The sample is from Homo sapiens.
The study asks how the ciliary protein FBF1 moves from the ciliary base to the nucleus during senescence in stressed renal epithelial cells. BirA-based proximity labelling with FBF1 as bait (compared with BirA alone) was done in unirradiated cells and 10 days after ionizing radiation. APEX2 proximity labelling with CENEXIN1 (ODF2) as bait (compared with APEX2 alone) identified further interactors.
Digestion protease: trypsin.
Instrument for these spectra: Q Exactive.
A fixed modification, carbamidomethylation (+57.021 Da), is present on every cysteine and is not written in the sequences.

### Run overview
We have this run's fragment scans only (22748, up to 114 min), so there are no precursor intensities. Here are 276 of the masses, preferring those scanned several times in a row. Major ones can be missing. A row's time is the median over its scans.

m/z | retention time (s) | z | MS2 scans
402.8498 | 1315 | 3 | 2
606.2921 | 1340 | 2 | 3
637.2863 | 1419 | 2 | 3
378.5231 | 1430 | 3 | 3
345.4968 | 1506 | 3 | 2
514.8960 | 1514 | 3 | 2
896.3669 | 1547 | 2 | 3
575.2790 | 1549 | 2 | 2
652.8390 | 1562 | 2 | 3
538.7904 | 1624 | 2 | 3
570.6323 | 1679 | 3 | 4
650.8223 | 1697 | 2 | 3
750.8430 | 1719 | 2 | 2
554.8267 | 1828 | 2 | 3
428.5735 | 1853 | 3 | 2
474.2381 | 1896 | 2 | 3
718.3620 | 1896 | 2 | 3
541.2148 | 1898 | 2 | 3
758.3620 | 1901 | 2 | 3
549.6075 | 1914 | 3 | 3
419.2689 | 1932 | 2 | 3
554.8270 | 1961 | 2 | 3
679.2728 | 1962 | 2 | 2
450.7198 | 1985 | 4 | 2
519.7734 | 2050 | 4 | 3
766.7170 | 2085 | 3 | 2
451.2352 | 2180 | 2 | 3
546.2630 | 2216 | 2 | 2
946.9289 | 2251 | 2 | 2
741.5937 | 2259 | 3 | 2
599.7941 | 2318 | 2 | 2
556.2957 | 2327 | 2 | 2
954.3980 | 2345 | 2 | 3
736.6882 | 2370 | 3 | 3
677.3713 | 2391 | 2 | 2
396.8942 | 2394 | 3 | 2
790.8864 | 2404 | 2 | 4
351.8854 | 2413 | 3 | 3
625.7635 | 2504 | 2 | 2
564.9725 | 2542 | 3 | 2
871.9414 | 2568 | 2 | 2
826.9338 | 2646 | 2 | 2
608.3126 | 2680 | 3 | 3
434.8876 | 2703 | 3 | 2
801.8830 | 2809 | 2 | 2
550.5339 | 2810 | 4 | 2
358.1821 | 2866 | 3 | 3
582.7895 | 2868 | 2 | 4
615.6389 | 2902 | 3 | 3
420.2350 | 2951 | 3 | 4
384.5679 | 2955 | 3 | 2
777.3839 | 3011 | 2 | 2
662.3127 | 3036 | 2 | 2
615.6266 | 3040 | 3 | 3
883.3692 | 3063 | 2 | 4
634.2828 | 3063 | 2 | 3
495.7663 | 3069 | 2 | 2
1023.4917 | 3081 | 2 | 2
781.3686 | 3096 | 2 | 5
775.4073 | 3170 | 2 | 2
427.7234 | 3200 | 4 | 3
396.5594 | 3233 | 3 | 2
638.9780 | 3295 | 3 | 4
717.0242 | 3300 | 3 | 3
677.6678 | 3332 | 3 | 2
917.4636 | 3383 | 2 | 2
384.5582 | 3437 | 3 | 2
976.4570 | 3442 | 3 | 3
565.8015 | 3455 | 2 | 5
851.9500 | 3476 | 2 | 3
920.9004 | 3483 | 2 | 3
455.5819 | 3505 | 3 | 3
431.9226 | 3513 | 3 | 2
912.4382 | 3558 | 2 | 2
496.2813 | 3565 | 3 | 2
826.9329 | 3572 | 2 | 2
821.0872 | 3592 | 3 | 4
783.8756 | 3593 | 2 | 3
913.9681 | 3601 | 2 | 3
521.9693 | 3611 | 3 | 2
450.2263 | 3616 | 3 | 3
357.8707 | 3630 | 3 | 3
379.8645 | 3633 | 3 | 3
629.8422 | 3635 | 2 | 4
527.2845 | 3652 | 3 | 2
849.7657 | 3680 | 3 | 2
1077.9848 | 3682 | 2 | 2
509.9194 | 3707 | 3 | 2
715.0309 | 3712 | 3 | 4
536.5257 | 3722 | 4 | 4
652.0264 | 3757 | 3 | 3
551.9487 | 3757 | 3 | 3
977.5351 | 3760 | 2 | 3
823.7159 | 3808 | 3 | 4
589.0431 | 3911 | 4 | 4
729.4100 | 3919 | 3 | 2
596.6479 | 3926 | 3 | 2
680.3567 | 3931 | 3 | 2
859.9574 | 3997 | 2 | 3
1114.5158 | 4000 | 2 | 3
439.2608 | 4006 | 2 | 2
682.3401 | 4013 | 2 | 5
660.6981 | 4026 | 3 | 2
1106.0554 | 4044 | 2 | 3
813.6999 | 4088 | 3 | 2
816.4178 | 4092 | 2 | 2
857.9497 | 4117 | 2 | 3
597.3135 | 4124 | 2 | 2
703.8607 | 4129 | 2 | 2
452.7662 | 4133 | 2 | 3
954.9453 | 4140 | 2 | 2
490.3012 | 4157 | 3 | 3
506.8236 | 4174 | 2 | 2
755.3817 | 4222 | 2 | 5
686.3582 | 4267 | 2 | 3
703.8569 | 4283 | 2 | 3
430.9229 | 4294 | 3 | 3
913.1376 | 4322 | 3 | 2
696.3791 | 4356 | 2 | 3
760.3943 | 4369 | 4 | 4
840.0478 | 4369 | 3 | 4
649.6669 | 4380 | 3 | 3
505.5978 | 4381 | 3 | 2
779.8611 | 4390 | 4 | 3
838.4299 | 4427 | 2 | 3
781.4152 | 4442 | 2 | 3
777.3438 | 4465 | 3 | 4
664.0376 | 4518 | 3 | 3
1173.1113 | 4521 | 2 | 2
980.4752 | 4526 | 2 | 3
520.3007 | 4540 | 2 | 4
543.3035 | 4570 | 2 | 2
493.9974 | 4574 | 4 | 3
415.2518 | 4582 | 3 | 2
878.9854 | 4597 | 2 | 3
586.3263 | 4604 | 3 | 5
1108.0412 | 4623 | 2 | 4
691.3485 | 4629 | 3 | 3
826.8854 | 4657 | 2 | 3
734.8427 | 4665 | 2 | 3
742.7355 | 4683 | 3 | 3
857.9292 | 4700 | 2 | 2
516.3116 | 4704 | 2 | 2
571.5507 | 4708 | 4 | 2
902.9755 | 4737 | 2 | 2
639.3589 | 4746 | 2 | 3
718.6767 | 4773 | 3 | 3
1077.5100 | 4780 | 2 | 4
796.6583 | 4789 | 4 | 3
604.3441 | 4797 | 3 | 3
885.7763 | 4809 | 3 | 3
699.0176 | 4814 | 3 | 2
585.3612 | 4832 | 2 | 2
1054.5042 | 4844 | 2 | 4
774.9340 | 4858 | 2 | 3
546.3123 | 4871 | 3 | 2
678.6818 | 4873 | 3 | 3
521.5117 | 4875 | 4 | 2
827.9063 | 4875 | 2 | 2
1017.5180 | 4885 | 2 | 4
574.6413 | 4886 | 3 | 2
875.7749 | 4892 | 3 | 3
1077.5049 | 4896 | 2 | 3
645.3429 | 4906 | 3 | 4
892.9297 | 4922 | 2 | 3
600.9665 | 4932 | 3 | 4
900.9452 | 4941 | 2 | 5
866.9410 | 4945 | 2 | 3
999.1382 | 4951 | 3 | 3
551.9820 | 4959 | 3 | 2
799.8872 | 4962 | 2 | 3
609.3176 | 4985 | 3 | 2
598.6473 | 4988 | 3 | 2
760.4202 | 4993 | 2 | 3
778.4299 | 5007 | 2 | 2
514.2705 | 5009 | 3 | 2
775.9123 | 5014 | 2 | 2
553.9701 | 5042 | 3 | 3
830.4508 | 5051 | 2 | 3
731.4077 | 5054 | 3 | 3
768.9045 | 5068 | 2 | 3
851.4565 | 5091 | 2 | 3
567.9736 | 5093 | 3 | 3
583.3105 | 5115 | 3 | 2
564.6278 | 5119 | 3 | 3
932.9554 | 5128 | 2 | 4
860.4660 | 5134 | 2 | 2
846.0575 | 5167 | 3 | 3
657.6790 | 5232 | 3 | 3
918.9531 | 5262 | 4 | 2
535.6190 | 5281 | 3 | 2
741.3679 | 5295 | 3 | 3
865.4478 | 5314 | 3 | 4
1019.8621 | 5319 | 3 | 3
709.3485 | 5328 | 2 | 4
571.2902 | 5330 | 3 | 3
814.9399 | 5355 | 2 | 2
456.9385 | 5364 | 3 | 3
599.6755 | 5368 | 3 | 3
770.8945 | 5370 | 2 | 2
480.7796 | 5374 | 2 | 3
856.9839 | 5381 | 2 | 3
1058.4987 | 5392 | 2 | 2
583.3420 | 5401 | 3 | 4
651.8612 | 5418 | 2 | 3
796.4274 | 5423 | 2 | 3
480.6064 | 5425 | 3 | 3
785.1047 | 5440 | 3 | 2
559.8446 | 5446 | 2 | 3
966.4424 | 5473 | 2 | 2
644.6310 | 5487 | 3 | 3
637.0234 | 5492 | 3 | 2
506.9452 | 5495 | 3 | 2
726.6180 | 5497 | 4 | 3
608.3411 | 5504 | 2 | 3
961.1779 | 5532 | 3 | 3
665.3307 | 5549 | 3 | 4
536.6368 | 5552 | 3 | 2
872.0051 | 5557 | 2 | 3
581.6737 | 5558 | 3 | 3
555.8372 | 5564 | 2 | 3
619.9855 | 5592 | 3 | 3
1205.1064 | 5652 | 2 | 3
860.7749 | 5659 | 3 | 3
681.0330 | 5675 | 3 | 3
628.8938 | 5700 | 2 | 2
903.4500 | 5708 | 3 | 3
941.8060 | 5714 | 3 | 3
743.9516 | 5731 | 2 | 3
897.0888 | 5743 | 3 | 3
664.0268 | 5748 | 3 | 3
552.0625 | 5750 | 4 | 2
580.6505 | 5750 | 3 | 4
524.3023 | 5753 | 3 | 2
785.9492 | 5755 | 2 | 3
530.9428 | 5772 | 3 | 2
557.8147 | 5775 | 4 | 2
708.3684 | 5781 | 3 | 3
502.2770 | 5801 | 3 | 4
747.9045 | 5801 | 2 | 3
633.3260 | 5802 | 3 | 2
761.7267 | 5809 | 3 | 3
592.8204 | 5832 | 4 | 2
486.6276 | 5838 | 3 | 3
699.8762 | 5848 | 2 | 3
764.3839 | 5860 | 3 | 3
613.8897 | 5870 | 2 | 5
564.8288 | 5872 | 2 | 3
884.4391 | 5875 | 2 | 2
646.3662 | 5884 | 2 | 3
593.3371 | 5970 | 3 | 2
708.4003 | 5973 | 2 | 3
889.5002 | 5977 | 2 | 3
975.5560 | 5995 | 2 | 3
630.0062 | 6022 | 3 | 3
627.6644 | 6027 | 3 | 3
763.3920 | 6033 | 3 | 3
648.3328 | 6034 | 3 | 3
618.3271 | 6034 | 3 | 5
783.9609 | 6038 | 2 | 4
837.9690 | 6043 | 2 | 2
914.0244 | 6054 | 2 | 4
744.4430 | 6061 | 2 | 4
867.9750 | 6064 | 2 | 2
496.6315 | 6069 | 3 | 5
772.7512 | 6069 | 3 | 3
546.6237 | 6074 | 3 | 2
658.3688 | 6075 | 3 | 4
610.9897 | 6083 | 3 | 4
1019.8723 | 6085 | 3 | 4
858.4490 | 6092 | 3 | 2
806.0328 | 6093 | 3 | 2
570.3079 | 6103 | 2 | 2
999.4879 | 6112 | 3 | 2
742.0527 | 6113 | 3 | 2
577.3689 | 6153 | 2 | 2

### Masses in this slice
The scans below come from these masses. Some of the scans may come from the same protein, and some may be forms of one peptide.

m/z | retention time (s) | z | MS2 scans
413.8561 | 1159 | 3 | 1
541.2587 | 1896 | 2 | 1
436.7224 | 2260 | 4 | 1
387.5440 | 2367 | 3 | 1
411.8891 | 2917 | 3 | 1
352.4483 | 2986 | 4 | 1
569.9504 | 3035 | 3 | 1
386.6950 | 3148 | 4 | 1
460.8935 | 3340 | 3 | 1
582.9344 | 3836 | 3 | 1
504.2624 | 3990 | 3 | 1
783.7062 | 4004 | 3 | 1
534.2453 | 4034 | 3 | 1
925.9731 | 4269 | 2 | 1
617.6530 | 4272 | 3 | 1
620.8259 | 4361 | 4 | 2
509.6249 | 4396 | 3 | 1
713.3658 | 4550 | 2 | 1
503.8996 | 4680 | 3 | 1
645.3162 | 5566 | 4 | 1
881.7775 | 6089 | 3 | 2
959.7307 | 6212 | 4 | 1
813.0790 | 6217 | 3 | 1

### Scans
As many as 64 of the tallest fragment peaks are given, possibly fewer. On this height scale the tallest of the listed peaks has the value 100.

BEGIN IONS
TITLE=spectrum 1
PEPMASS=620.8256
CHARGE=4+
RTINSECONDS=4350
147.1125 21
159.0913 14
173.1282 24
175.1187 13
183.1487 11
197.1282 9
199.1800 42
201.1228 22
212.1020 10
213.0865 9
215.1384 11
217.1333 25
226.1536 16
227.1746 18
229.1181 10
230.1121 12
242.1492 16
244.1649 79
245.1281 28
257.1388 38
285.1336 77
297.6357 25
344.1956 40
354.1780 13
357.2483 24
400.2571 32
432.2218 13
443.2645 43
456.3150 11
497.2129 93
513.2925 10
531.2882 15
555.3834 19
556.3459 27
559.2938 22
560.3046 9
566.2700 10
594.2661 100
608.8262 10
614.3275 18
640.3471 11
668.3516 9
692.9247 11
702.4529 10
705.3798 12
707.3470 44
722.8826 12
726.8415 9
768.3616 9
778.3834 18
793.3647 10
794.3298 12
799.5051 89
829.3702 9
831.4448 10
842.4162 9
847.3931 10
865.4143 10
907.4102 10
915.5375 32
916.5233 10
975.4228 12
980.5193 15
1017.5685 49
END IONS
Interpreted peaks: {"594.27": "b5", "497.21": "b4", "799.51": "y7", "244.16": "y2", "285.13": "b2", "707.35": "b6", "443.26": "int. PFVV", "344.20": "int. PFV", "257.14": "a2", "400.26": "y7^2", "245.13": "int. FP", "556.35": "int. PFVVL", "217.13": "int. FP-28", "297.64": "b5^2", "357.25": "y3", "147.11": "y1", "555.38": "y5", "778.38": "b7", "226.15": "y2-18", "354.18": "b6^2", "230.11": "int. TQ", "456.32": "y4", "212.10": "int. TQ-18", "566.27": "a5", "702.45": "y6", "865.41": "b8", "768.36": "b14-18^2", "213.09": "int. PD", "726.84": "b13^2"}
Rank 1: HFPDPLASSEKENTQPFVVLPK (firm)
Source protein: Protein Niban 1 (NIBAN1, Q9BZQ8)

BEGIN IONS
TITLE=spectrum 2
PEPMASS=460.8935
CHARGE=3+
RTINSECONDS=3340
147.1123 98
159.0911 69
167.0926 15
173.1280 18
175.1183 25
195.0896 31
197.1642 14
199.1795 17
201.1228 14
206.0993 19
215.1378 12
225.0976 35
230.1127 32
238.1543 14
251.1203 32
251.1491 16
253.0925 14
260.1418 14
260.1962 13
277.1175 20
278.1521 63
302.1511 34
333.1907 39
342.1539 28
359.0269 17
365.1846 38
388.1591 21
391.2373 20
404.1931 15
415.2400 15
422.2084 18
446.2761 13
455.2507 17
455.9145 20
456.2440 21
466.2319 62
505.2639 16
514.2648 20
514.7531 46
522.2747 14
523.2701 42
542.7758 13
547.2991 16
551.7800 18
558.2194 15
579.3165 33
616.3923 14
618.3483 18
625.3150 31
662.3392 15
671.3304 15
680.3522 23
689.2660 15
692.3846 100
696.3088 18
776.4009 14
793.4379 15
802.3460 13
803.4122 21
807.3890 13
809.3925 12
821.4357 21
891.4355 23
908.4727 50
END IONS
Interpreted peaks: {"147.11": "y1", "278.15": "y2", "466.23": "y4", "908.47": "y8", "514.75": "y9-17^2", "523.27": "y9^2", "365.18": "y3", "579.32": "y5", "251.12": "a2", "625.32": "y11^2", "342.15": "int. FGH", "821.44": "y7", "514.26": "y9-18^2", "551.78": "y10^2", "689.27": "b6", "260.14": "y2-18", "802.35": "b7", "542.78": "y10-18^2"}
Rank 1: MFGHSEIITSMK (firm)
Source protein: WD repeat-containing protein 62 (WDR62, O43379)

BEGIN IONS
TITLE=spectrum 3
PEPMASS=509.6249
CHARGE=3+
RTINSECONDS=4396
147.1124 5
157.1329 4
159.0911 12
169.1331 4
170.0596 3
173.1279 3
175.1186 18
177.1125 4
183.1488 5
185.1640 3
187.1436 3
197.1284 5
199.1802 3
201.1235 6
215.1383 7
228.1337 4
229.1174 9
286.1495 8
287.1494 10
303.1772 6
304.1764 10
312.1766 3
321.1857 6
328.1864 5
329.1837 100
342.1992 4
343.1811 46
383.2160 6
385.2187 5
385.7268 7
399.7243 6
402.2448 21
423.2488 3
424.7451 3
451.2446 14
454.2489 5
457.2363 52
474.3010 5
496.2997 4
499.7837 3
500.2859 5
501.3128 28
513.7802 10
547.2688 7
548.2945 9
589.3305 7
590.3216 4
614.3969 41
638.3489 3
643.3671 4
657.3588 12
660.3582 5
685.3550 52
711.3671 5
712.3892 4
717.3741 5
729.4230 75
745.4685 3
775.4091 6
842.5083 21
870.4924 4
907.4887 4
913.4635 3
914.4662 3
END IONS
Interpreted peaks: {"729.42": "y6", "457.24": "b7^2", "685.36": "b5", "343.18": "b5^2", "614.40": "y5", "501.31": "y4", "842.51": "y7", "402.24": "y3", "175.12": "y1", "451.24": "b3", "657.36": "a5", "287.15": "b2-17", "304.18": "b2", "513.78": "b8^2", "548.29": "b4", "229.12": "int. ID", "286.15": "y2-17", "303.18": "y2", "201.12": "int. ID-28", "399.72": "b6^2", "385.22": "y3-17", "328.19": "int. DLV", "342.20": "int. IDL", "228.13": "int. VQ", "914.47": "b7 13C", "423.25": "a3", "913.46": "b7"}
Rank 1: FRFPHIDLVVQR (firm)
Source protein: Protein Niban 1 (NIBAN1, Q9BZQ8)

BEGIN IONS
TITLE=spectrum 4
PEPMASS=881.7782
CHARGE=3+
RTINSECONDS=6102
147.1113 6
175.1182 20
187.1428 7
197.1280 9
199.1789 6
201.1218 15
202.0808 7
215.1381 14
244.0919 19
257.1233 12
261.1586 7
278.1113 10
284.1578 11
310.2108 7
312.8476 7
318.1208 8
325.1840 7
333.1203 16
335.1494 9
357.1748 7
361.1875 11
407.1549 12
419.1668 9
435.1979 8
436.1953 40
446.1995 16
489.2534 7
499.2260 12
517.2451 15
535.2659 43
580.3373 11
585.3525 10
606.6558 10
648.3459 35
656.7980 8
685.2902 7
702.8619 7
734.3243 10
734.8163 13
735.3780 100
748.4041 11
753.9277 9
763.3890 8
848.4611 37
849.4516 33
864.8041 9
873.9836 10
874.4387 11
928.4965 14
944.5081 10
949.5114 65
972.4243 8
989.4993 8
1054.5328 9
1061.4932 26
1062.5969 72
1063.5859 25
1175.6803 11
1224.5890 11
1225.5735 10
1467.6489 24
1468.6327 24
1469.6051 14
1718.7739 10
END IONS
Interpreted peaks: {"735.38": "y6", "1062.60": "y9", "949.51": "y8", "535.27": "y4", "436.20": "y3", "848.46": "y7", "648.35": "y5", "1061.49": "b12", "1467.65": "b15", "175.12": "y1", "244.09": "int. NE", "446.20": "b5", "333.12": "b4", "201.12": "int. SL", "517.25": "b6", "215.14": "int. IT", "499.23": "b6-18", "407.15": "int. YNE", "1175.68": "y10", "278.11": "int. YN", "335.15": "y2", "1054.53": "y19-18^2", "419.17": "y3-17", "197.13": "int. IT-18", "318.12": "y2-17", "685.29": "b8-18", "187.14": "int. IT-28", "357.17": "int. NEI", "202.08": "b3"}
Rank 1: GSGMIAGESSLAYNEIITISLVTCR picked at isotope +1 (good)
Source protein: Acetyl-CoA carboxylase 1 (ACACA, Q13085)

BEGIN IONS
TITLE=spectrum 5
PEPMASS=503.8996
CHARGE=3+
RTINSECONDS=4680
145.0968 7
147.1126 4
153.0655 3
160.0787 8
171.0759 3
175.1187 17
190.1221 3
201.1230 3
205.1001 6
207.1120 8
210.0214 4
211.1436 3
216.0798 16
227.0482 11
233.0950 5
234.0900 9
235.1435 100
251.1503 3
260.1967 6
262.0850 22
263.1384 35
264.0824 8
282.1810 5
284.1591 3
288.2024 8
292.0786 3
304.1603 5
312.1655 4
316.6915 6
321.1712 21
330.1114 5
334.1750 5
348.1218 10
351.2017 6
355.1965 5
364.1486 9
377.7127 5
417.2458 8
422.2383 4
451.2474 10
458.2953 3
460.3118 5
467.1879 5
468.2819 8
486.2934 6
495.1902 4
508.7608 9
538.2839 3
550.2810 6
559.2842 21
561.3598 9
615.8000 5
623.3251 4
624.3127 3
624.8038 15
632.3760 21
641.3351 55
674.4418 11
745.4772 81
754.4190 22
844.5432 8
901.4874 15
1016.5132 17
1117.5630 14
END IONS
Interpreted peaks: {"641.34": "y5", "754.42": "y6", "262.09": "b2", "559.28": "y9^2", "321.17": "y5^2", "1016.51": "y8", "175.12": "y1", "624.80": "y10^2", "901.49": "y7", "1117.56": "y9", "451.25": "y7^2", "348.12": "int. MTD", "508.76": "y8^2", "234.09": "a2", "364.15": "int. TDF", "417.25": "y3", "550.28": "y9-18^2", "377.71": "y6^2", "330.11": "int. MTD-18", "304.16": "y2", "615.80": "y10-18^2", "623.33": "y5-18", "312.17": "y5-18^2", "495.19": "int. MTDF", "624.31": "y5-17"}
Rank 1: TCMTDFLHSLER (firm)
Source protein: Acetyl-CoA carboxylase 2 (ACACB, O00763)

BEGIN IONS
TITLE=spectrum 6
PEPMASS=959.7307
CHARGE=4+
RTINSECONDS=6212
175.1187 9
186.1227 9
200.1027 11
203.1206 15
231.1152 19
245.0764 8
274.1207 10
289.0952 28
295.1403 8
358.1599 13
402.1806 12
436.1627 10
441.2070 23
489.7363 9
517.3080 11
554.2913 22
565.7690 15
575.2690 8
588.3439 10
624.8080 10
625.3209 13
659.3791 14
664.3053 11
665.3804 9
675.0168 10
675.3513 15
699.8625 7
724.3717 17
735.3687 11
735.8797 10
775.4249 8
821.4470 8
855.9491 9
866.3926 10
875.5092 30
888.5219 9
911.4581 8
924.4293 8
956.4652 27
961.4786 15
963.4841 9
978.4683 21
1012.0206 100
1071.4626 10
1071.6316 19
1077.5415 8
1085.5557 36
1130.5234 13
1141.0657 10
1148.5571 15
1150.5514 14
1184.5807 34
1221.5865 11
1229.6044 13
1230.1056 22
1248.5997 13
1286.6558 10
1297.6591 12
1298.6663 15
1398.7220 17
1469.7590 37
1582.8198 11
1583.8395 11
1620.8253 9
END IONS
Interpreted peaks: {"1012.02": "y18^2", "1469.76": "y13", "1085.56": "y19^2", "1184.58": "y10", "289.10": "int. CQ", "956.47": "y8", "441.21": "int. PSQQ", "1230.11": "y21^2 13C", "554.29": "int. PSQQI", "978.47": "b9", "231.12": "b2", "1398.72": "y12", "1298.67": "y11 13C", "675.35": "y18^3 13C", "1148.56": "b11-18", "203.12": "a2", "659.38": "y6", "1248.60": "b12-17", "1229.60": "y21^2", "402.18": "int. LCQ", "1297.66": "y11", "735.37": "y13^2", "517.31": "y4", "200.10": "int. AQ", "1582.82": "y14", "664.31": "b6", "588.34": "y5", "274.12": "int. LC", "1141.07": "y20-17^2", "675.02": "y18^3", "436.16": "int. CQF", "175.12": "y1", "963.48": "y17^2", "855.95": "y15^2", "575.27": "b5-18", "911.46": "y16-17^2", "699.86": "y12^2"}
Rank 1: VMAQYASNITSVLCQFPSQQIATILDCHAATLQR (firm)
Source protein: Acetyl-CoA carboxylase 2 (ACACB, O00763)

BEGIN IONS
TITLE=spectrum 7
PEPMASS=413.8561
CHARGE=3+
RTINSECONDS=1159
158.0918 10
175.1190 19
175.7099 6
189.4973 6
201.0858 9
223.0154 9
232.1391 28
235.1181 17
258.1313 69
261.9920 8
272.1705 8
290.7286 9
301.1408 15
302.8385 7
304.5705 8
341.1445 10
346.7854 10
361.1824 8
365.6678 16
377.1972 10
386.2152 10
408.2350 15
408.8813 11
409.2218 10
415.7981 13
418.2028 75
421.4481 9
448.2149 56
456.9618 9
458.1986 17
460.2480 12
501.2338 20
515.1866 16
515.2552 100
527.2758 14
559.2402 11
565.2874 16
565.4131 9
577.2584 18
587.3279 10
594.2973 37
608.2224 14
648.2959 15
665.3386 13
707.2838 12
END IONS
Interpreted peaks: {"515.26": "y5", "418.20": "y4", "258.13": "y5^2", "232.14": "y2", "175.12": "y1", "707.28": "b7-18", "158.09": "y1-17", "341.14": "int. PGEG", "361.18": "y3"}
Rank 1: VPHSCGSPGEGR (good)
Source protein: Tensin-2 (TNS2, Q63HR2)

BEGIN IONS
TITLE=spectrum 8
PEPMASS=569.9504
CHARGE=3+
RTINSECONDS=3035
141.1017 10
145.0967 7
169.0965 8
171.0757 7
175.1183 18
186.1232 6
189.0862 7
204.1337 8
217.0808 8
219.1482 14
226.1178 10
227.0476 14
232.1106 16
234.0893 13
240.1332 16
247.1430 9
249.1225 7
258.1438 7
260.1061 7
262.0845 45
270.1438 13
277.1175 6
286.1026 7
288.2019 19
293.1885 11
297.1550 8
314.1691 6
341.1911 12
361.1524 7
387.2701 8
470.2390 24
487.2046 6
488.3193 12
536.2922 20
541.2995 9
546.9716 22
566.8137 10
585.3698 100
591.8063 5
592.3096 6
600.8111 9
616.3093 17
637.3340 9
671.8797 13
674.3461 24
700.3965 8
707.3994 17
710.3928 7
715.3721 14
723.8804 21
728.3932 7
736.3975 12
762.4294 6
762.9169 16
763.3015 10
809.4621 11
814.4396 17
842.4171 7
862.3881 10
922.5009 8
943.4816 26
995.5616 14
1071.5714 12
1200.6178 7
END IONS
Interpreted peaks: {"585.37": "y5", "262.08": "b2", "943.48": "y8", "674.35": "y11^2", "723.88": "y12^2", "536.29": "y9^2", "288.20": "y2", "175.12": "y1", "814.44": "y7", "240.13": "int. EK-18", "232.11": "int. CV-28", "715.37": "y12-17^2", "219.15": "int. VF-28", "234.09": "a2", "1071.57": "y9", "488.32": "y4", "293.19": "y5^2", "600.81": "y10^2", "247.14": "int. VF", "700.40": "y6", "387.27": "y3", "361.15": "b3", "1200.62": "y10", "260.11": "int. CV", "258.14": "int. EK", "249.12": "int. FE-28", "277.12": "int. FE", "592.31": "y10-18^2 13C", "591.81": "y10-18^2"}
Rank 1: TCVFEKENDPTVLR (firm)
Source protein: Acetyl-CoA carboxylase 2 (ACACB, O00763)

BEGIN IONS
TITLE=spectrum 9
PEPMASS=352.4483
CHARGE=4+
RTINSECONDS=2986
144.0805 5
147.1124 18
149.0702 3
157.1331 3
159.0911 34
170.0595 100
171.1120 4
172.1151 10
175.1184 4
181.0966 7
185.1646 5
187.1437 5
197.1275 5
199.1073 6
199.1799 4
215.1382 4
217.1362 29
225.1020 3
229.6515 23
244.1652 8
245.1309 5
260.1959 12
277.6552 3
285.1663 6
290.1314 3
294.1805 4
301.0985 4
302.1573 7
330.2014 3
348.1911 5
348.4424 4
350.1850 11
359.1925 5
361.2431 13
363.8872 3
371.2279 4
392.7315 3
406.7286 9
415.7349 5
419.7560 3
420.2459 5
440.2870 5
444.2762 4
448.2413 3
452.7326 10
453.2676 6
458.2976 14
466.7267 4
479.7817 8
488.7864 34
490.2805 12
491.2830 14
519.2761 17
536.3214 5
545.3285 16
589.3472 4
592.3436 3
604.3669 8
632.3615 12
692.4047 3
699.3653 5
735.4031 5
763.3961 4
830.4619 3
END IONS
Interpreted peaks: {"488.79": "y9^2", "159.09": "imm. W", "229.65": "y4^2", "147.11": "y1", "545.33": "y10^2", "458.30": "y4", "361.24": "y3", "260.20": "y2", "479.78": "y9-18^2", "285.17": "int. AGR", "453.27": "y8^2", "536.32": "y10-18^2", "348.19": "precursor-17^4", "440.29": "y4-18", "348.44": "precursor-17^4 13C", "466.73": "b8-17^2", "363.89": "y10^3", "290.13": "a2", "448.24": "int. GRPH", "692.40": "y6"}
Rank 1: WMLAGRPHPTLK (firm)
Source protein: Acetyl-CoA carboxylase 2 (ACACB, O00763)

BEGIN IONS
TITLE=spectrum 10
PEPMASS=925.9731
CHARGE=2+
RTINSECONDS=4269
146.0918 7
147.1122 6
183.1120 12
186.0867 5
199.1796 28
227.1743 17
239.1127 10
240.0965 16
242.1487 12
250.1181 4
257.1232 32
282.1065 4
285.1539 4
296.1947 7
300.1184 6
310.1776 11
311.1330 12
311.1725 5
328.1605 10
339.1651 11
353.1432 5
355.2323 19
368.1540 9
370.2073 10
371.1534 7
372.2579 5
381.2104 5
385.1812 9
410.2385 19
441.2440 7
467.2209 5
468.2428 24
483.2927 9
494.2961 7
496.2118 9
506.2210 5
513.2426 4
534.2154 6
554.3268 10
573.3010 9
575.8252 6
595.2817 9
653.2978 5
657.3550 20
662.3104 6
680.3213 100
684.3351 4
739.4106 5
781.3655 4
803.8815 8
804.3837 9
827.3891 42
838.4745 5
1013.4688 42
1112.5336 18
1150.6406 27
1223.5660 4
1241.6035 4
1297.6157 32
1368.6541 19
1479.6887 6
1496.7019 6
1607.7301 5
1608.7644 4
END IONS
Interpreted peaks: {"680.32": "y6", "827.39": "y7", "1013.47": "y8", "257.12": "int. QQ", "1297.62": "y11", "199.18": "a2", "468.24": "y4", "1368.65": "y12", "355.23": "b3", "1112.53": "y9", "227.17": "b2", "242.15": "int. IQ", "310.18": "y2", "328.16": "int. QQA", "554.33": "b5", "370.21": "int. IQQ", "483.29": "b4", "385.18": "int. QQAG", "804.38": "y14-18^2 13C", "803.88": "y14-18^2", "371.15": "int. PDSA", "441.24": "int. IQQA", "534.22": "int. PDSAY", "1479.69": "y13-17", "662.31": "y6-18", "1496.70": "y13", "300.12": "int. PDS", "147.11": "y1", "381.21": "y3", "739.41": "b7", "838.47": "b8", "1607.73": "y14-17", "186.09": "int. GQ", "282.11": "int. PDS-18", "285.15": "int. GQV", "1223.57": "y10-17"}
Rank 1: IIQQAGQVWFPDSAYK (firm)
Source protein: Acetyl-CoA carboxylase 2 (ACACB, O00763)

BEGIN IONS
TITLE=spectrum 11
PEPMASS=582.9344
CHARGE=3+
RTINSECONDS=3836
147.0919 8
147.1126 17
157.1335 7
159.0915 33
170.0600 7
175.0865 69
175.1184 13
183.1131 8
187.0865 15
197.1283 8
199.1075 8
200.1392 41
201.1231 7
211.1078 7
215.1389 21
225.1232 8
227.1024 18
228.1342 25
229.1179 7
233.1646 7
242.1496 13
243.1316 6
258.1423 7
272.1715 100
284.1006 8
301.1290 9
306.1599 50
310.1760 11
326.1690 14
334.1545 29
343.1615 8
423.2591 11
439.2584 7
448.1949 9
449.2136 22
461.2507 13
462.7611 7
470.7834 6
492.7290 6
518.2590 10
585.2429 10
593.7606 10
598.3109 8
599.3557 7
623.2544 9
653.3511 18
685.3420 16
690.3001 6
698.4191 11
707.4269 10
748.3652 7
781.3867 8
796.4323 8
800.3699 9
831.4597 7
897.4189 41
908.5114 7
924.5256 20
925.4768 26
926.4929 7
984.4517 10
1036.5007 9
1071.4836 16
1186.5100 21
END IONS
Interpreted peaks: {"306.16": "a2", "897.42": "y7", "159.09": "imm. W", "334.15": "b2", "449.21": "y7^2", "1186.51": "y10", "147.11": "y1", "685.34": "y5", "1071.48": "y9", "461.25": "y3", "593.76": "y10^2", "585.24": "y10-17^2", "984.45": "y8", "448.19": "b3", "800.37": "y6", "623.25": "int. PDSHW", "598.31": "y4", "343.16": "int. NLD", "258.14": "y2-17", "492.73": "y8^2"}
Rank 1: FWNLDSSPDSHWQK (firm)
Source protein: WD repeat-containing protein 62 (WDR62, O43379)

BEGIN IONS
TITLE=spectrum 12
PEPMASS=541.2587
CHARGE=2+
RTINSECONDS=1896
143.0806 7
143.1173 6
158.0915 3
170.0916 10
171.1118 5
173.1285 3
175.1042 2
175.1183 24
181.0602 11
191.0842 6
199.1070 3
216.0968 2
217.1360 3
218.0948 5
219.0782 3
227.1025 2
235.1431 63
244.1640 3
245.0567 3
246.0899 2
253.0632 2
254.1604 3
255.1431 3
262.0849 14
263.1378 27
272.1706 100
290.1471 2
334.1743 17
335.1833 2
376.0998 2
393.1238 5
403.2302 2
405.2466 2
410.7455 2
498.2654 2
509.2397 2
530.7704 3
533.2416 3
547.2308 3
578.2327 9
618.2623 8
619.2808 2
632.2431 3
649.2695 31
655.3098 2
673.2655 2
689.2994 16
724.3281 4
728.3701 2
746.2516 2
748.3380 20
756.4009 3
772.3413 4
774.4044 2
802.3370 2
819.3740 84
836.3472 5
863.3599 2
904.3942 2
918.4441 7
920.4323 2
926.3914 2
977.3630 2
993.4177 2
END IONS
Interpreted peaks: {"819.37": "y7", "235.14": "a2", "649.27": "y5", "263.14": "b2", "175.12": "y1", "748.34": "y6", "334.17": "b3", "578.23": "y4", "918.44": "y8", "143.12": "int. VA-28", "171.11": "int. VA", "158.09": "y1-17", "632.24": "y5-17", "290.15": "y2"}
Rank 1: YVAVACQDR (firm)
Source protein: WD repeat-containing protein 62 (WDR62, O43379)
Further peaks fit a co-eluting peptide: NM(ox)MAACDPR (2+, m/z 541.21): b2 262.08, y2 272.17, b3 393.12, y4 547.23, y5 618.26, y6 689.30

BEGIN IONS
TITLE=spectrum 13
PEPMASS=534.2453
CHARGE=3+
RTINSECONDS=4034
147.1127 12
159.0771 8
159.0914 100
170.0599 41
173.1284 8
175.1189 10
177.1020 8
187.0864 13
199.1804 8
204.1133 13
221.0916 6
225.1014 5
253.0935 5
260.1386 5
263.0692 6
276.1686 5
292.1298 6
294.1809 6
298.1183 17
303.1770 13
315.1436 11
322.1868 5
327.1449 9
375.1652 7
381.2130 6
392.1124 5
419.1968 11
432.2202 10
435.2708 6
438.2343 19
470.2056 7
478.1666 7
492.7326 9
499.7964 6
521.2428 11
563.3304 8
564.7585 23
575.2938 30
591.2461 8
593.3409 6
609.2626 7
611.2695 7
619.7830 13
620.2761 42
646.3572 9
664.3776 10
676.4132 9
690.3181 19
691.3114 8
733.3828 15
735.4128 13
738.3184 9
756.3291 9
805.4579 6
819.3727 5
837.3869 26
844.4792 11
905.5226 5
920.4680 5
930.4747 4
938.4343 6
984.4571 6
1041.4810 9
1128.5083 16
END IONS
Interpreted peaks: {"159.09": "imm. W", "620.28": "y11-17^2", "575.29": "y5", "837.39": "y7", "564.76": "y10^2", "438.23": "y4", "690.32": "y6", "1128.51": "y10", "619.78": "y11-18^2", "147.11": "y1", "521.24": "y9^2", "315.14": "int. WQ", "419.20": "y7^2", "1041.48": "y9", "327.14": "b3-18", "492.73": "y8^2", "159.08": "b2", "381.21": "y3", "294.18": "y2", "292.13": "int. SGF", "984.46": "y8", "253.09": "int. DH", "276.17": "y2-18", "819.37": "y7-18"}
Rank 1: GTWQSGFFDHGSFK (firm)
Source protein: Acetyl-CoA carboxylase 2 (ACACB, O00763)

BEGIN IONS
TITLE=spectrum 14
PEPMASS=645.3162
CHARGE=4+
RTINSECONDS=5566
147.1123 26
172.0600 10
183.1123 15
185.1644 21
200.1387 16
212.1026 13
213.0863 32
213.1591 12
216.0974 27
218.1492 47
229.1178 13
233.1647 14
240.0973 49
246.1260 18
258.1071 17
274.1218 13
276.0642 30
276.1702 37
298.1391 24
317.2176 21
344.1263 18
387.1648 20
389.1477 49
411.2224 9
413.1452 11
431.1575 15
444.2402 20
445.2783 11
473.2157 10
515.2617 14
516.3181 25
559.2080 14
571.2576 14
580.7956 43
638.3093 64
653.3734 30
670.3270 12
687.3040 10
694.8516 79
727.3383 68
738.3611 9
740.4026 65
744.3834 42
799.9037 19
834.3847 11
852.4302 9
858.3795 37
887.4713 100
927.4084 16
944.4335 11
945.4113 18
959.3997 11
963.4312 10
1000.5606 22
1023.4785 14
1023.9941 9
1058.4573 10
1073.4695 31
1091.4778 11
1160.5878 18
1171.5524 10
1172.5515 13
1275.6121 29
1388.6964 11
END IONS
Interpreted peaks: {"887.47": "y8", "694.85": "y12^2", "727.34": "b6-18", "740.40": "y7", "638.31": "y11^2", "240.10": "b2-18", "389.15": "int. LDC", "218.15": "y2", "580.80": "y10^2", "744.38": "y13^2", "858.38": "b7-18", "276.17": "int. FK", "213.09": "int. PD", "1073.47": "b9-18", "653.37": "y6", "276.06": "int. DC", "1275.61": "y11", "216.10": "int. SQ", "147.11": "y1", "516.32": "y5", "1000.56": "y9", "185.16": "int. VL-28", "317.22": "y3", "444.24": "y8^2", "387.16": "b3-18", "799.90": "y14-17^2", "1160.59": "y10", "344.13": "int. PDM", "945.41": "b8-18", "246.13": "int. CI-28", "258.11": "b2", "200.14": "y2-18", "431.16": "int. PDMS", "1023.48": "y18^2", "515.26": "b4-18", "1172.55": "b10-18", "229.12": "int. LD", "274.12": "int. CI", "213.16": "int. VL", "445.28": "y4", "1388.70": "y12", "1091.48": "b9", "963.43": "b8", "473.22": "b8-18^2"}
Rank 1: EQFKPDMSQVLDCIFSHAQVAK (firm)
Source protein: Acetyl-CoA carboxylase 2 (ACACB, O00763)

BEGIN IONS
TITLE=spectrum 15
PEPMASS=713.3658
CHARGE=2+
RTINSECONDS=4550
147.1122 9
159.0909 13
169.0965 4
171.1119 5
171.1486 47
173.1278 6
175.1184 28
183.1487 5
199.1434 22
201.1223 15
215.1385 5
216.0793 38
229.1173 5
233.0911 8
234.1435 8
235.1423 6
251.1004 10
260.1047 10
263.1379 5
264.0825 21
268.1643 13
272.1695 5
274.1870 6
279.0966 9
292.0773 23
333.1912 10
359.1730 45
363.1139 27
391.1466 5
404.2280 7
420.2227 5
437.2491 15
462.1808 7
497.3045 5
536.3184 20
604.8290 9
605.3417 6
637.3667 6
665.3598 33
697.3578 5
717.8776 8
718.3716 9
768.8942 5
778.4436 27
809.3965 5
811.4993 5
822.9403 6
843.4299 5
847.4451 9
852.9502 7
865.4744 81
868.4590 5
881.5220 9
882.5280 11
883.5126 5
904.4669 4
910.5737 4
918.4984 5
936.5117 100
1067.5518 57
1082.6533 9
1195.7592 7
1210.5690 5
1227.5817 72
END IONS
Interpreted peaks: {"936.51": "y8", "865.47": "y7", "1227.58": "y10", "1067.55": "y9", "171.15": "a2", "359.17": "b3", "665.36": "y5", "175.12": "y1", "363.11": "int. CMA", "778.44": "y6", "292.08": "int. CM", "199.14": "b2", "264.08": "int. CM-28", "536.32": "y4", "437.25": "y3", "201.12": "int. SL", "260.10": "int. VC", "462.18": "int. VCMA", "274.19": "y2", "235.14": "int. VY-28", "173.13": "int. SL-28", "420.22": "y3-17", "391.15": "int. VCM", "263.14": "int. VY", "918.50": "y8-18", "229.12": "int. EV"}
Rank 1: VVCMASLEVYVR (firm)
Source protein: Acetyl-CoA carboxylase 2 (ACACB, O00763)

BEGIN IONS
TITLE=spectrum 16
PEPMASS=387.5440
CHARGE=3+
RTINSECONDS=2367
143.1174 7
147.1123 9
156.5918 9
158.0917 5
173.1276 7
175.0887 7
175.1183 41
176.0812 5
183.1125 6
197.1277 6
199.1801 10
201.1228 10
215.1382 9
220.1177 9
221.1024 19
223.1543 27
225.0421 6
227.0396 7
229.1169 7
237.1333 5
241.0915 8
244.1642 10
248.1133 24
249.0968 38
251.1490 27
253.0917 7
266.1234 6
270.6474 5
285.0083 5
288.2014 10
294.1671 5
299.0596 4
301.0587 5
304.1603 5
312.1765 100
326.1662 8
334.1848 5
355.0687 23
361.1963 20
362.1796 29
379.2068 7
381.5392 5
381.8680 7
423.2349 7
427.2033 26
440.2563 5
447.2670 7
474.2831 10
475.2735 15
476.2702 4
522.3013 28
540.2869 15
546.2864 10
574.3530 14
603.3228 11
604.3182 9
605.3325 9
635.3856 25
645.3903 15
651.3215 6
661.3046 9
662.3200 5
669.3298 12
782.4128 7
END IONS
Interpreted peaks: {"312.18": "y2", "175.12": "y1", "249.10": "b2-17", "362.18": "b3-17", "223.15": "int. HL-28", "251.15": "int. HL", "427.20": "y3", "248.11": "b2-18", "361.20": "b3-18", "540.29": "y4", "669.33": "y5", "603.32": "b5-18", "474.28": "b4-18", "201.12": "int. ID-28", "156.59": "y2^2", "326.17": "y5-18^2", "379.21": "b3", "229.12": "int. ID", "381.87": "precursor-17^3", "782.41": "y6", "253.09": "int. DH", "651.32": "y5-18", "266.12": "b2", "158.09": "y1-17", "270.65": "y4^2", "381.54": "precursor-18^3", "294.17": "y2-18"}
Rank 1: QHLLEIDHR (firm)
Source protein: WD repeat-containing protein 62 (WDR62, O43379)

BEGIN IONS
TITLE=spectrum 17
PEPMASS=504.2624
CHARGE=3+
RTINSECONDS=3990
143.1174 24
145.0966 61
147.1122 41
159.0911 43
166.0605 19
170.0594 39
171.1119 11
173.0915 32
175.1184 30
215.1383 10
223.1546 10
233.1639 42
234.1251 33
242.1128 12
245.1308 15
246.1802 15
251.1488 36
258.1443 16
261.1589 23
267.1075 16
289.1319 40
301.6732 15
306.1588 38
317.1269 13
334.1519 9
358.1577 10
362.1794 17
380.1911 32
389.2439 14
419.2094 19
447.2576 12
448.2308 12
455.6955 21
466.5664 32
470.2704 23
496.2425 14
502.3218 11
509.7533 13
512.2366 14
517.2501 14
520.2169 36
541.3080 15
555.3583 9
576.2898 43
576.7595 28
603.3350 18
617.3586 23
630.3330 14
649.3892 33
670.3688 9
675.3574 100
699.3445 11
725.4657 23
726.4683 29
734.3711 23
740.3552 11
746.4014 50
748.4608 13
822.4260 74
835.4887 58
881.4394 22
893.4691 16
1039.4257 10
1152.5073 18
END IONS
Interpreted peaks: {"147.11": "y1", "251.15": "b2", "380.19": "b3", "466.57": "y11^3", "576.76": "b9^2", "734.37": "y6", "881.44": "y7", "1152.51": "b9", "603.34": "y5", "362.18": "b3-18", "246.18": "y2", "512.24": "b8^2", "630.33": "b5", "509.75": "y8^2", "699.34": "y11^2", "223.15": "a2"}
Rank 1: IHELHFMDELVK (firm)
Source protein: WD repeat-containing protein 62 (WDR62, O43379)
Further peaks fit a co-eluting peptide: RLATLLGLQAPPTR (3+, m/z 502.98): y1 175.12, y4 470.27, y5 541.31, b5 555.36, b7 725.47

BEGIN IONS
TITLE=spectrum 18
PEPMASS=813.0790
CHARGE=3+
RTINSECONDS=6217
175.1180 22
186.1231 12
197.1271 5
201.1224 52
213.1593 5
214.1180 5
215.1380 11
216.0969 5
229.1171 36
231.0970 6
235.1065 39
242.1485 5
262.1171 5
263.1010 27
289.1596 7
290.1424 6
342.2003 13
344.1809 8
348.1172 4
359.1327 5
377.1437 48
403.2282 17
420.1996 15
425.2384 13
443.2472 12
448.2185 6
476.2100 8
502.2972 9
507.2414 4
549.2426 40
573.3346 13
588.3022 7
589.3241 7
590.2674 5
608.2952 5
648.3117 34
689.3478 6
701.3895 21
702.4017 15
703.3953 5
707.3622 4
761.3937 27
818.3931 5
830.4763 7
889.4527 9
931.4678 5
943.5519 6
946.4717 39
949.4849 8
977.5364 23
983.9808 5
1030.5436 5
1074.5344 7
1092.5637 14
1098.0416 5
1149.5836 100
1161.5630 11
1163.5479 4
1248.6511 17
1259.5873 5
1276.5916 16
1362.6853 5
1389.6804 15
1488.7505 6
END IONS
Interpreted peaks: {"201.12": "a2", "549.24": "y4", "946.47": "y8", "229.12": "b2", "648.31": "y5", "761.39": "y6", "175.12": "y1", "1276.59": "y11", "420.20": "y3", "1389.68": "y12", "425.24": "b4-18", "342.20": "b3", "443.25": "b4", "215.14": "int. LT", "1161.56": "y10", "889.45": "y7", "949.48": "b8", "344.18": "int. TEL", "289.16": "y2", "588.30": "b5-18", "1074.53": "y9", "689.35": "b6-18", "1488.75": "y13", "231.10": "int. TE", "931.47": "b8-18", "818.39": "b7-18", "1030.54": "b9-18", "213.16": "int. LV", "216.10": "int. SQ", "197.13": "int. LT-18", "242.15": "int. QL", "507.24": "int. YTEL", "707.36": "b6"}
Rank 1: DILTYTELVLDSQGQLVEMNR (firm)
Source protein: Acetyl-CoA carboxylase 2 (ACACB, O00763)

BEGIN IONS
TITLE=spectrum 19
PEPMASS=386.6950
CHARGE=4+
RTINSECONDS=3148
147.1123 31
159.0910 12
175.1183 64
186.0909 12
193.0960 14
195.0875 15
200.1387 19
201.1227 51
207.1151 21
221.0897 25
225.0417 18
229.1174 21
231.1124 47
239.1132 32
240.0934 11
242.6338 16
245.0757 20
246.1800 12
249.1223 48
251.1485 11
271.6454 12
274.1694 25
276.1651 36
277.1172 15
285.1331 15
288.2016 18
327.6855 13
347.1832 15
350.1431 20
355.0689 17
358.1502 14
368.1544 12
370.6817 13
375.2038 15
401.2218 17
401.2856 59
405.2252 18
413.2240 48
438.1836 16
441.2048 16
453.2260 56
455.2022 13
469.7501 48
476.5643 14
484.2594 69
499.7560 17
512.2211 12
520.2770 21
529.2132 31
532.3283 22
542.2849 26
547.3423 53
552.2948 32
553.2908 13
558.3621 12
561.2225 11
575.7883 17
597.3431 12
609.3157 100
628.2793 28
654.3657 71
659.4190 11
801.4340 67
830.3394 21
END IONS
Interpreted peaks: {"654.37": "y6", "484.26": "y4", "801.43": "y7", "175.12": "y1", "201.12": "a2", "413.22": "y3", "469.75": "y8^2", "276.17": "y2", "229.12": "b2", "520.28": "y9^2", "207.12": "y3^2", "350.14": "int. ETH-18", "575.79": "y10-18^2", "401.22": "y7^2", "242.63": "y4^2", "347.18": "y9^3", "327.69": "y6^2", "597.34": "y5", "368.15": "int. ETH"}
Rank 1: VEFETHFGIAHTR (firm)
Source protein: Glutamine--fructose-6-phosphate aminotransferase [isomerizing] 2 (GFPT2, O94808)

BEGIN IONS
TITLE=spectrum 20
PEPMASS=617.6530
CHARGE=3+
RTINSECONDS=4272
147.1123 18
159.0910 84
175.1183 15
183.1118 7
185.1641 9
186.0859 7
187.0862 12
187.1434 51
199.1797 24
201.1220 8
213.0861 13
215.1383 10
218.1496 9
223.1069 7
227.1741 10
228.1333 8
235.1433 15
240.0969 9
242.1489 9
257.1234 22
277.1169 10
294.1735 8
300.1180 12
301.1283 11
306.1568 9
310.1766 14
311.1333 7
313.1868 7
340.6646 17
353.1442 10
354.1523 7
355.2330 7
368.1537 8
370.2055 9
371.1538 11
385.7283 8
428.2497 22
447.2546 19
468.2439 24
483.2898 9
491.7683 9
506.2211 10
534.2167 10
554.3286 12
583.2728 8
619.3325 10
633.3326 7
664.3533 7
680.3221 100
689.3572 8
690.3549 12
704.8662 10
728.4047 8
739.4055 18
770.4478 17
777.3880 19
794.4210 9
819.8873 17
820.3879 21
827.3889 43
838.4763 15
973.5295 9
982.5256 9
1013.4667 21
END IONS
Same neutral mass as scan 10, at another charge and at about the same time. Shared peaks include scan 10's b7, b8, y1, y2, y4, y6, y7 and y8.
Interpreted peaks: {"680.32": "y6", "159.09": "imm. W", "827.39": "y7", "468.24": "y4", "199.18": "a2", "257.12": "int. QQ", "1013.47": "y8", "147.11": "y1", "739.41": "b7", "340.66": "y6^2", "838.48": "b8", "310.18": "y2", "213.09": "int. PD", "554.33": "b5", "300.12": "int. PDS", "371.15": "int. PDSA", "227.17": "b2", "534.22": "int. PDSAY", "483.29": "b4", "370.21": "int. IQQ", "242.15": "int. IQ", "583.27": "y5", "228.13": "int. QV", "186.09": "int. GQ", "355.23": "b3"}
Rank 1: IIQQAGQVWFPDSAYK (firm)
Source protein: Acetyl-CoA carboxylase 2 (ACACB, O00763)

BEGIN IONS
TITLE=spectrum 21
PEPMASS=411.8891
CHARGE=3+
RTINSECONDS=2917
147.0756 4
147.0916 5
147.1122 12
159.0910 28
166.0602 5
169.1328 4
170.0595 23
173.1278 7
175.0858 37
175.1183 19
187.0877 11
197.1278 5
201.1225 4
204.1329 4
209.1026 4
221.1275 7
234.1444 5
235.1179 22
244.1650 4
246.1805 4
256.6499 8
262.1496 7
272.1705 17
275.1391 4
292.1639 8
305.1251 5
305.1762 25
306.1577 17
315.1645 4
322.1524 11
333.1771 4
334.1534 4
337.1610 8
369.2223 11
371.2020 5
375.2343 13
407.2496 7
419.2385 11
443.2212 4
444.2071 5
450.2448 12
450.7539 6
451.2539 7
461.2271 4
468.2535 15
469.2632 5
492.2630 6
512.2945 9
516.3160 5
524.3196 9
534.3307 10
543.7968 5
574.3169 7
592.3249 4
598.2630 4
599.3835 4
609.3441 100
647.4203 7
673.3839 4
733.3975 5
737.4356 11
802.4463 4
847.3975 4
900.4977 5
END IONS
Interpreted peaks: {"609.34": "y5", "159.09": "imm. W", "305.18": "y5^2", "235.12": "int. PH", "175.12": "y1", "306.16": "a2", "375.23": "y3", "369.22": "y6^2", "737.44": "y6", "512.29": "y4", "292.16": "int. YK", "256.65": "y4^2", "173.13": "int. LS-28", "262.15": "y2", "450.75": "y7^2", "900.50": "y7", "543.80": "y8^2", "201.12": "int. LS", "334.15": "b2"}
Rank 1: FWYKPHLSR (firm)
Source protein: Tensin-2 (TNS2, Q63HR2)
Further peaks fit a co-eluting peptide: AHQILVLQEGK (3+, m/z 412.58): y1 147.11, y2 204.13, b2 209.10, y3 333.18, b3 337.16, b4 450.24, y5 574.32, y6 673.38

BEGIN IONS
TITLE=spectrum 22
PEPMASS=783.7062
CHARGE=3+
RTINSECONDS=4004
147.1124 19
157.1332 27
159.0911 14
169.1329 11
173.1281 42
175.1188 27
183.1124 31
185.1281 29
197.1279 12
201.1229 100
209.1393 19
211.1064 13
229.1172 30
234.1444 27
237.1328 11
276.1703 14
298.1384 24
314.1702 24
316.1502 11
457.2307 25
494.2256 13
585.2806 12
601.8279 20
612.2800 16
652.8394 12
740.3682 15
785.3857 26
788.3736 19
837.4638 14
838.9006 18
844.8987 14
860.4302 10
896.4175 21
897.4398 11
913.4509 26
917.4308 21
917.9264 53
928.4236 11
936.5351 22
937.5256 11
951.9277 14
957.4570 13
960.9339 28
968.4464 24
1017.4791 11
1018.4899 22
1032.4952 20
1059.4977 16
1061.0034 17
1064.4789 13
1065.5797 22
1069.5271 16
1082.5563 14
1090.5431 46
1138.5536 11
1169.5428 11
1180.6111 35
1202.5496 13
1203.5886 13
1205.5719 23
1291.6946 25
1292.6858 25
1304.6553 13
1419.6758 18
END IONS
Interpreted peaks: {"201.12": "a2", "1090.54": "y9", "229.12": "b2", "960.93": "y17^2", "234.14": "y2", "298.14": "b3-18", "314.17": "int. VDV", "1205.57": "y10", "896.42": "y16^2", "147.11": "y1", "788.37": "y14^2", "838.90": "y15^2", "1419.68": "y12", "1061.00": "y19^2", "951.93": "y17-18^2", "494.23": "y4", "1304.66": "y11", "211.11": "b2-18", "1017.48": "y18^2", "316.15": "b3"}
Rank 1: EVSIEDTGVDVDPEKLEMESK (firm)
Source protein: Cytoskeleton-associated protein 2 (CKAP2, Q8WWK9)

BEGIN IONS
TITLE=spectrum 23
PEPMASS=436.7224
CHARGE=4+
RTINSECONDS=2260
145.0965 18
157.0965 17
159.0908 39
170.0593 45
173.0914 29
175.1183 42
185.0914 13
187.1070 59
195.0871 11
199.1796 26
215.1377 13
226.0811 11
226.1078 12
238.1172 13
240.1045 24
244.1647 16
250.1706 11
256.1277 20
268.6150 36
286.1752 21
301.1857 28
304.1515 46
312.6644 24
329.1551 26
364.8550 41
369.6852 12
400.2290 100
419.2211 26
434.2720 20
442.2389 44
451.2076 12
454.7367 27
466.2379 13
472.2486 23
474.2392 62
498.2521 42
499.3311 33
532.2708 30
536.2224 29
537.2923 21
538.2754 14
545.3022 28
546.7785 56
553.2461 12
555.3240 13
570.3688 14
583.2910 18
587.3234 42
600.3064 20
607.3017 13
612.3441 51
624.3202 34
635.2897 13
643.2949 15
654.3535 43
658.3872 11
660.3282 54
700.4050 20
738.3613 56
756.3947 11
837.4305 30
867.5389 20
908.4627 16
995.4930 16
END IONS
Interpreted peaks: {"400.23": "y3", "738.36": "y6", "546.78": "y10^2", "304.15": "y5-17^2", "175.12": "y1", "498.25": "y9^2", "364.86": "y10^3", "159.09": "imm. W", "624.32": "y5", "837.43": "y7", "454.74": "y8^2", "419.22": "y7^2", "312.66": "y5^2", "537.29": "y4", "256.13": "int. PSA", "995.49": "y9", "908.46": "y8", "238.12": "int. PSA-18", "553.25": "b5", "369.69": "y6^2"}
Rank 1: WATHGVPSAVNSHPQR (firm)
Source protein: Glutamine--fructose-6-phosphate aminotransferase [isomerizing] 2 (GFPT2, O94808)
Further peaks fit a co-eluting peptide: TALLGGGQR (2+, m/z 436.75): b2 173.09, b3 286.18, y5 474.24, y6 587.32, y7 700.41

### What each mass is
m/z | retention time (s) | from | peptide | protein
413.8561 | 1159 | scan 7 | VPHSCGSPGEGR | TNS2
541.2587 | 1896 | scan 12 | YVAVACQDR | WDR62
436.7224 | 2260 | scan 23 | WATHGVPSAVNSHPQR | GFPT2
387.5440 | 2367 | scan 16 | QHLLEIDHR | WDR62
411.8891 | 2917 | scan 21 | FWYKPHLSR | TNS2
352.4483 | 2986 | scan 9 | WMLAGRPHPTLK | ACACB
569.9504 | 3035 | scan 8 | TCVFEKENDPTVLR | ACACB
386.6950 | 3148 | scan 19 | VEFETHFGIAHTR | GFPT2
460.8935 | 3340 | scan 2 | MFGHSEIITSMK | WDR62
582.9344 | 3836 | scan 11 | FWNLDSSPDSHWQK | WDR62
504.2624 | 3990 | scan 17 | IHELHFMDELVK | WDR62
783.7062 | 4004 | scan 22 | EVSIEDTGVDVDPEKLEMESK | CKAP2
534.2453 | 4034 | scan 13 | GTWQSGFFDHGSFK | ACACB
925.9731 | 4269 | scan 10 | IIQQAGQVWFPDSAYK | ACACB
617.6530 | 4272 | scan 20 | IIQQAGQVWFPDSAYK | ACACB
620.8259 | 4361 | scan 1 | HFPDPLASSEKENTQPFVVLPK | NIBAN1
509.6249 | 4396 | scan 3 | FRFPHIDLVVQR | NIBAN1
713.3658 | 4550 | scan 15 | VVCMASLEVYVR | ACACB
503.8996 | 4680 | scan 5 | TCMTDFLHSLER | ACACB
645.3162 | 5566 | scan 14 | EQFKPDMSQVLDCIFSHAQVAK | ACACB
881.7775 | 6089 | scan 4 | GSGMIAGESSLAYNEIITISLVTCR picked at isotope +1 | ACACA
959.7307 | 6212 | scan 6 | VMAQYASNITSVLCQFPSQQIATILDCHAATLQR | ACACB
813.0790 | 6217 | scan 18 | DILTYTELVLDSQGQLVEMNR | ACACB

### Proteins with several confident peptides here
- Scans 1 and 3: 2 peptides of Protein Niban 1 (NIBAN1, Q9BZQ8). These scans cover residues 139-160 and 427-438 of its 928 residues.
- Scans 2, 11, 12, 16 and 17: 5 peptides of WD repeat-containing protein 62 (WDR62, O43379). These scans cover residues 439-452, 518-529, 642-650, 711-722 and 754-762 of its 1518 residues.
- Scans 5, 6, 8, 9, 10, 13, 14, 15, 18 and 20: 9 peptides of Acetyl-CoA carboxylase 2 (ACACB, O00763). These scans cover residues 789-800, 885-898, 1064-1097, 1158-1179, 1287-1298, 1741-1761, 2047-2072 and 2121-2136 of its 2458 residues.
- Scans 7 and 21: 2 peptides of Tensin-2 (TNS2, Q63HR2). These scans cover residues 805-816 and 1139-1147 of its 1409 residues.
- Scans 19 and 23: 2 peptides of Glutamine--fructose-6-phosphate aminotransferase [isomerizing] 2 (GFPT2, O94808). These scans cover residues 80-108 of its 682 residues.